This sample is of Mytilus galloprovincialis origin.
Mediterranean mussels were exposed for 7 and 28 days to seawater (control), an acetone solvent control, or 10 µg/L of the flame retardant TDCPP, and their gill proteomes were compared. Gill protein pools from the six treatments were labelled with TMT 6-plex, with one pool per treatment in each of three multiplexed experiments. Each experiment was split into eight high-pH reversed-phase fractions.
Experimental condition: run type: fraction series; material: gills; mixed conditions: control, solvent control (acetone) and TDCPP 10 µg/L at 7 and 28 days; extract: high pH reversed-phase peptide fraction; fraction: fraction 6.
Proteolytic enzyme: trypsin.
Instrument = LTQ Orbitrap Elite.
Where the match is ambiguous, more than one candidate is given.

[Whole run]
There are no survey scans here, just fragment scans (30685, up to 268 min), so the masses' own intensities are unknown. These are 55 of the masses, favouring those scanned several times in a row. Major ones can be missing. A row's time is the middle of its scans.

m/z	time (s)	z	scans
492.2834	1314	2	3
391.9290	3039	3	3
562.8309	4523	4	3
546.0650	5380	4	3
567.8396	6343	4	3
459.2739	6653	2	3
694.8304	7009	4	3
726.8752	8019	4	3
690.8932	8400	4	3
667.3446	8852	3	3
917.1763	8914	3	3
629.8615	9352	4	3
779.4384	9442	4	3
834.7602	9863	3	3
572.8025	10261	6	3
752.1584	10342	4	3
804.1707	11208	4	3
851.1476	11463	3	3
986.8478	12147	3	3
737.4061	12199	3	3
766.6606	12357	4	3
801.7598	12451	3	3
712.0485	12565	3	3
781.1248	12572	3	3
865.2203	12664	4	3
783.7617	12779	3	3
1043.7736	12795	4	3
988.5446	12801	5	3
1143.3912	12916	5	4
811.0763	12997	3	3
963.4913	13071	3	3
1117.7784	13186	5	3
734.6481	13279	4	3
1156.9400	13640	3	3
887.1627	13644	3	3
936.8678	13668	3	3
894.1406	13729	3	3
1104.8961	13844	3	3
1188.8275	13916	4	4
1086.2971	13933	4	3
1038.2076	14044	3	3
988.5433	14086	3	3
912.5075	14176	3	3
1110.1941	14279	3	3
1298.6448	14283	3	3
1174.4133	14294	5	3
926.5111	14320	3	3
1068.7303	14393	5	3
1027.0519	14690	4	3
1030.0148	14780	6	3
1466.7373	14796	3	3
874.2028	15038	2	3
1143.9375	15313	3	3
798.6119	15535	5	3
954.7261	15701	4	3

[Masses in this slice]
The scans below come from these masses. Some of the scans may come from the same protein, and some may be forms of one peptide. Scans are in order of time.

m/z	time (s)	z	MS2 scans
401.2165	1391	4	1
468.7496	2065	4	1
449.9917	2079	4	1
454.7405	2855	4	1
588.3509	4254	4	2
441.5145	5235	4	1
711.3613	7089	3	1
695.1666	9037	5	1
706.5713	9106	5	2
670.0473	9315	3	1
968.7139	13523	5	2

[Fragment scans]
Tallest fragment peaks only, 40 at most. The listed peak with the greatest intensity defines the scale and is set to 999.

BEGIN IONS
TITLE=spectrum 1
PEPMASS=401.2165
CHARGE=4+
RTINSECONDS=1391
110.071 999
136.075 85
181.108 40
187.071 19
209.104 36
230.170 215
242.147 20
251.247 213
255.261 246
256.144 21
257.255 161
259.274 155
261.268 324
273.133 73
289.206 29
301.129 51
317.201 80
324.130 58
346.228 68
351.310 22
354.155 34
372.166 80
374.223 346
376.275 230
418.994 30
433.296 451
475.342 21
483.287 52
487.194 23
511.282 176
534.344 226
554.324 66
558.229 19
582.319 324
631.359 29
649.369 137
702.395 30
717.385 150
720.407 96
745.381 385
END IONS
Plausible peptides:
  [+229.1629]-SGHAYHADTGK[+229.1629]: 0.99
Marked peaks:
  110.071 imm H
  433.296 y2
  745.381 b5
  374.223 b2
  582.319 b4
  376.275 y1
  534.344 y3
  230.170 whole tag
  511.282 b3
  717.385 a5
  649.369 y4
  720.407 y5
  136.075 imm Y
  372.166 int. HAY
  317.201 b1
  273.133 int. YH-CO
  346.228 a2
  554.324 a4
  324.130 int. HAD
  483.287 a3
  301.129 int. YH
  181.108 int. HA-CO
  209.104 int. HA
  702.395 y5-H2O
  289.206 a1
  631.359 y4-H2O
  487.194 int. YHAD
  256.144 b3²⁺
  187.071 int. AD

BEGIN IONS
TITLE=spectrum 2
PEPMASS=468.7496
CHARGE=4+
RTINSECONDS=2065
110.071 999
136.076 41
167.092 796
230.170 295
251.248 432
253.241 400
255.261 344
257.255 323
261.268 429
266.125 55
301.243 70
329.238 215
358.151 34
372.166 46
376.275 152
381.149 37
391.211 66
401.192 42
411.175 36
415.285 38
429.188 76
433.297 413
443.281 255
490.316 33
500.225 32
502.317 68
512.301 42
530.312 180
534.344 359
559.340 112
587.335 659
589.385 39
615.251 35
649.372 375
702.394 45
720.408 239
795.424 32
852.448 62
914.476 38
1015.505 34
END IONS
Relative to scan 1, this peptide measures about 270.13 Da heavier. Recurring here: scan 1's y1, y2, y3, y4 and y5. Moved by the same mass, divided by the ion's charge: scan 1's b1 to 587.335 (b4 here), b3²⁺ to 391.211 (b5²⁺ here), b4 to 852.448 (b6 here).
Plausible peptides:
  [+229.1629]-VNSGH[+57.0215]AYHADTGK[+229.1629]: 0.70
Marked peaks:
  110.071 imm H
  587.335 b4
  433.297 y2
  649.372 y4
  534.344 y3
  230.170 whole tag
  443.281 b2
  720.408 y5
  329.238 b1
  530.312 b3
  376.275 y1
  559.340 a4
  429.188 int. H[+57.0215]AY
  301.243 a1
  502.317 a3
  391.211 b5²⁺
  852.448 b6
  266.125 int. H[+57.0215]A
  372.166 int. AYH
  702.394 y5-H2O
  512.301 b3-H2O
  136.076 imm Y
  415.285 a2

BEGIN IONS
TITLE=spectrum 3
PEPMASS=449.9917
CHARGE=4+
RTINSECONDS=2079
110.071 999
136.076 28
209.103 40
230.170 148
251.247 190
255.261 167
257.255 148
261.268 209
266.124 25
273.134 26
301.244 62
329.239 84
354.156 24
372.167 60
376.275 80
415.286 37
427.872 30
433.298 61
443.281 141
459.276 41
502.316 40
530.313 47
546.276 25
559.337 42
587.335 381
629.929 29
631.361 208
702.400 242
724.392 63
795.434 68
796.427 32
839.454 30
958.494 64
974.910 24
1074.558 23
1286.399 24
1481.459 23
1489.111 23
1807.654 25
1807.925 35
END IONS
Plausible peptides:
  [+229.1629]-VNSGHAYHADT[-18.0106]GK[+229.1629]: 0.60
  [+229.1629]-VNSGHAYHAD[-18.0106]TGK[+229.1629]: 0.30
The site of the modification is ambiguous.
Marked peaks (first sequence):
  110.071 imm H
  587.335 b4
  702.400 y5
  631.361 y4
  230.170 whole tag
  443.281 b2
  329.239 b1
  376.275 y1
  795.434 b6
  958.494 b7
  724.392 b5
  301.244 a1
  433.298 y2
  372.167 int. HAY
  530.313 b3
  559.337 a4
  502.316 a3
  209.103 int. HA
  415.286 a2
  839.454 y6
  427.872 b10³⁺
  136.076 imm Y
  266.124 int. GHA

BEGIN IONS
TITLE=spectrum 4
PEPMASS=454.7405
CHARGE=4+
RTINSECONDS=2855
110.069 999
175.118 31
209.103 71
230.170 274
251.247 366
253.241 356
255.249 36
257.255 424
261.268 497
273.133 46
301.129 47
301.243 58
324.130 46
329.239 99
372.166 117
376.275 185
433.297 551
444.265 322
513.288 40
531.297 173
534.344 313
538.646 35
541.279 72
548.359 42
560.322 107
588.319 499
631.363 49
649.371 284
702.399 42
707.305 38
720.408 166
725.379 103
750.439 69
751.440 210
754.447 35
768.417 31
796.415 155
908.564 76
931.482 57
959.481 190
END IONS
Against scan 1, this peptide measures about 214.10 Da heavier. Recurring here: that scan's y1, y2, y3, y4 and y5. Shifted by that mass: that scan's b1 to 531.297 (b3 here), b2 to 588.319 (b4 here), b3 to 725.379 (b5 here), b4 to 796.415 (b6 here), b5 to 959.481 (b7 here).
Plausible peptides:
  [+229.1629]-VN[+0.9840]SGHAYHADTGK[+229.1629]: 0.99
Marked peaks:
  110.069 imm H
  433.297 y2
  588.319 b4
  444.265 b2
  534.344 y3
  649.371 y4
  230.170 whole tag
  959.481 b7
  376.275 y1
  531.297 b3
  720.408 y5
  796.415 b6
  372.166 int. HAY
  560.322 a4
  725.379 b5
  329.239 b1
  209.103 int. HA
  301.243 a1
  931.482 a7
  631.363 y4-H2O
  301.129 int. YH
  273.133 int. YH-CO
  324.130 int. HAD
  702.399 y5-H2O
  513.288 b3-H2O
  768.417 a6

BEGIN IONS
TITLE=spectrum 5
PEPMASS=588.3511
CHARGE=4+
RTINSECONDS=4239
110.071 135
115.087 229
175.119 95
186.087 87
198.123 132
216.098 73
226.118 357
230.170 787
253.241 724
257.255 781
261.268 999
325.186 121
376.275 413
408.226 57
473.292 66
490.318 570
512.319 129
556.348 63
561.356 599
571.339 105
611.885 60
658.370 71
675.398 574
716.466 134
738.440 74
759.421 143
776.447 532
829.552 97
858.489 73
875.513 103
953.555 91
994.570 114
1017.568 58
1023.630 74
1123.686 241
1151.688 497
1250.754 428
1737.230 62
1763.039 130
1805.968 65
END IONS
Plausible peptides:
  [+229.1629]-K[+229.1629]EIHGQVPQVTNANK[+229.1629]: 0.99
Marked peaks:
  230.170 whole tag
  561.356 y3
  675.398 y4
  490.318 y2
  776.447 y5
  1151.688 b6
  1250.754 b7
  376.275 y1
  226.118 int. PQ
  759.421 y5-NH3
  110.071 imm H
  716.466 b2
  198.123 int. PQ-CO
  512.319 b5²⁺
  325.186 int. QVP
  875.513 y6
  829.552 b3
  186.087 int. GQ
  1023.630 b5
  738.440 b9²⁺
  858.489 y6-NH3
  216.098 int. TN
  658.370 y4-NH3
  473.292 y2-NH3

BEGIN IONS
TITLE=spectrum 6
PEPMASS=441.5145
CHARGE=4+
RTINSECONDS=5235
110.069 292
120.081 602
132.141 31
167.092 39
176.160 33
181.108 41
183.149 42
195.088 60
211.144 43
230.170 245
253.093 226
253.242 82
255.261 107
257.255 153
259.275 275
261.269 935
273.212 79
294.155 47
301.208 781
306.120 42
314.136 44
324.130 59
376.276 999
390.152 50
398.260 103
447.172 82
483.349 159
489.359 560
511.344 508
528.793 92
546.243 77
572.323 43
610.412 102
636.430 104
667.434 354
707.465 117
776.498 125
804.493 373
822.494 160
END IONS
Plausible peptides:
  [+229.1629]-APIVGHHDAFLK[+229.1629]: 0.99
Marked peaks:
  376.276 y1
  301.208 b1
  120.081 imm F
  489.359 y2
  511.344 b3
  804.493 b6
  667.434 b5
  230.170 whole tag
  253.093 int. HD
  822.494 y5
  483.349 a3
  776.498 a6
  707.465 y4
  636.430 y3
  398.260 b2
  610.412 b4
  528.793 b8²⁺
  447.172 int. GHHD
  273.212 a1
  195.088 int. GH
  324.130 int. HDA
  390.152 int. HHD
  294.155 int. VGH
  211.144 int. PI
  183.149 int. PI-CO
  167.092 int. GH-CO

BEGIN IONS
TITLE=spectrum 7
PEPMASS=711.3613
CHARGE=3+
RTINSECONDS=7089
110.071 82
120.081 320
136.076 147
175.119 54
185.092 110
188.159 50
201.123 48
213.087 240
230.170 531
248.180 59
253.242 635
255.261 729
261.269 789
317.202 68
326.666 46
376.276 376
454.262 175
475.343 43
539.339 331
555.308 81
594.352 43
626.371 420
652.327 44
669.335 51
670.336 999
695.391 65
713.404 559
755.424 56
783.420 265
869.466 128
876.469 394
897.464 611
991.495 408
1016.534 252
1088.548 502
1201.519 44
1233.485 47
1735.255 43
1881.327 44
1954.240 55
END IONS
Plausible peptides:
  [+229.1629]-SHTDINFPDYSSYK[+229.1629]: 0.99
Marked peaks:
  670.336 b4
  897.464 b6
  713.404 y4
  230.170 whole tag
  1088.548 y7
  626.371 y3
  991.495 y6
  876.469 y5
  376.276 y1
  539.339 y2
  120.081 imm F
  783.420 b5
  213.087 int. PD
  454.262 b2
  136.076 imm Y
  869.466 a6
  185.092 int. PD-CO
  110.071 imm H
  555.308 b3
  317.202 b1
  695.391 y4-H2O
  755.424 a5
  326.666 b4-H2O²⁺
  652.327 b4-H2O

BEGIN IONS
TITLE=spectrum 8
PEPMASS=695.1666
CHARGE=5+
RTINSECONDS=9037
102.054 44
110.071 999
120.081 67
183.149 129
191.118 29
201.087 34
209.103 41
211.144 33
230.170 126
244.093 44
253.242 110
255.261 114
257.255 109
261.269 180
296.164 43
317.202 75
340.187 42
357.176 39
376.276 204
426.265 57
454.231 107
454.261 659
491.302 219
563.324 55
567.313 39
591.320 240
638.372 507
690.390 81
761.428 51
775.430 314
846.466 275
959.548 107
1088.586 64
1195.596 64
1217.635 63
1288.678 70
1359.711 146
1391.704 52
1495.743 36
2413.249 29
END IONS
Plausible peptides:
  [+229.1629]-SHHVAFSAELTHPIENIAAEEIAHFDK[+229.1629]: 0.99
Marked peaks:
  110.071 imm H
  454.261 b2
  638.372 y3
  775.430 y4
  846.466 y5
  591.320 b3
  491.302 y2
  376.276 y1
  1359.711 y10
  183.149 int. PI-CO
  230.170 whole tag
  454.231 int. PIEN
  959.548 y6
  690.390 b4
  317.202 b1
  1288.678 y9
  120.081 imm F
  1088.586 y7
  1195.596 b9
  1217.635 y8
  426.265 a2
  563.324 a3
  1391.704 y23²⁺
  761.428 b5
  102.054 imm E
  244.093 int. EN
  296.164 b3²⁺
  340.187 int. PIE
  209.103 int. AH
  567.313 int. PIENI
  357.176 int. IEN
  201.087 int. AE
  211.144 int. PI

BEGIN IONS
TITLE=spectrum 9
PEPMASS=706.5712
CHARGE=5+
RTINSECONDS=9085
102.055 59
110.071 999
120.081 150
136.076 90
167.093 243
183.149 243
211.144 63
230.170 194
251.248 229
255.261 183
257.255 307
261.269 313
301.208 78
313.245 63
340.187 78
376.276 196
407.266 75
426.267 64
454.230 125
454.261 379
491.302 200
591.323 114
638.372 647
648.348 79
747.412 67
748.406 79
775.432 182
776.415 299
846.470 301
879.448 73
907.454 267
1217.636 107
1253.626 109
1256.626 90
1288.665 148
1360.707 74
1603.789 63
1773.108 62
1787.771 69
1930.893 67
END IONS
Plausible peptides:
  [+229.1629]-SHH[+57.0215]VAFSAELTHPIENIAAEEIAHFDK[+229.1629]: 0.35
Marked peaks:
  110.071 imm H
  638.372 y3
  454.261 b2
  846.470 y5
  183.149 int. PI-CO
  491.302 y2
  376.276 y1
  230.170 whole tag
  775.432 y4
  120.081 imm F
  1288.665 y9
  454.230 int. PIEN
  1217.636 y8
  648.348 b3
  340.187 int. PIE
  747.412 b4
  426.267 a2
  211.144 int. PI
  102.055 imm E

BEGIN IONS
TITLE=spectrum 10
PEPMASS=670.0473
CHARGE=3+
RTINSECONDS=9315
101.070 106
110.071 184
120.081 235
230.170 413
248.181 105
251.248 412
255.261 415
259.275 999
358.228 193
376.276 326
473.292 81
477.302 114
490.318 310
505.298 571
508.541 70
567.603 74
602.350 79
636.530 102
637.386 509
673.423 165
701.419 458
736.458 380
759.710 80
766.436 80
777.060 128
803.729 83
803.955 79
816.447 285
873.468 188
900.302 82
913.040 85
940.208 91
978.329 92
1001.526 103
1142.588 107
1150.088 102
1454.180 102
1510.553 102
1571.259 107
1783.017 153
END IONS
Plausible peptides:
  [+229.1629]-QFPVN[+0.9840]GQGTLVFNK[+229.1629]: 0.99
Marked peaks:
  505.298 b2
  637.386 y3
  701.419 b4
  230.170 whole tag
  736.458 y4
  376.276 y1
  490.318 y2
  816.447 b5
  120.081 imm F
  358.228 b1
  873.468 b6
  673.423 a4
  477.302 a2
  101.070 imm Q
  1001.526 b7
  473.292 y2-NH3
  602.350 b3

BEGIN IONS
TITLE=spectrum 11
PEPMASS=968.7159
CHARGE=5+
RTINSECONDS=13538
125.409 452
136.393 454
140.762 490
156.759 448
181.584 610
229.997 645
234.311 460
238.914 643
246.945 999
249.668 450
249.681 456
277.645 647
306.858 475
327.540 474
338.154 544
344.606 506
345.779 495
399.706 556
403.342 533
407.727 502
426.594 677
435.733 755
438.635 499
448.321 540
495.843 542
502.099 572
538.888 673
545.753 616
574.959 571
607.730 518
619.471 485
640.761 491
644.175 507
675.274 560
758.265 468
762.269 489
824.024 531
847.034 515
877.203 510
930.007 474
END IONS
Plausible peptides: no reliable match

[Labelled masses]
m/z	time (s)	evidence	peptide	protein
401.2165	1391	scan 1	[+229.1629]-SGHAYHADTGK[+229.1629]	MgC1q6
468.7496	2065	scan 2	[+229.1629]-VNSGH[+57.0215]AYHADTGK[+229.1629] (uncertain)	MgC1q6, if the peptide is right
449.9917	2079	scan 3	[+229.1629]-VNSGHAYHADT[-18.0106]GK[+229.1629] (site uncertain)	MgC1q6
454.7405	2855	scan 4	[+229.1629]-VN[+0.9840]SGHAYHADTGK[+229.1629]	MgC1q6
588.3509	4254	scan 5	[+229.1629]-K[+229.1629]EIHGQVPQVTNANK[+229.1629]	Cleavage and polyadenylation specificity factor subunit 6 (A0A8B6GKI2)
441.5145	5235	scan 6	[+229.1629]-APIVGHHDAFLK[+229.1629]	MgC1q6
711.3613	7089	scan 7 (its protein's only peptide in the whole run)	[+229.1629]-SHTDINFPDYSSYK[+229.1629]	Ubiquinol-cytochrome c reductase iron-sulfur subunit (A0A8B6CGQ6) (rests on one peptide)
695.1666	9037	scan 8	[+229.1629]-SHHVAFSAELTHPIENIAAEEIAHFDK[+229.1629]	MgC1q6
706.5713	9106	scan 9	[+229.1629]-SHH[+57.0215]VAFSAELTHPIENIAAEEIAHFDK[+229.1629] (only a guess)	MgC1q6, if the peptide is right
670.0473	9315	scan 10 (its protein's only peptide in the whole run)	[+229.1629]-QFPVN[+0.9840]GQGTLVFNK[+229.1629]	Cysteine dioxygenase (A0A8B6HPZ2) (rests on one peptide)
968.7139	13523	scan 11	unknown	-

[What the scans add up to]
- Scans 1, 3, 4, 6 and 8: 4 peptides of Putative C1q domain containing protein MgC1q6 (MgC1q6, F0V443). These scans cover residues 32-43, 100-126 and 129-141 of its 231 residues. Scans 2 and 9 may belong here too.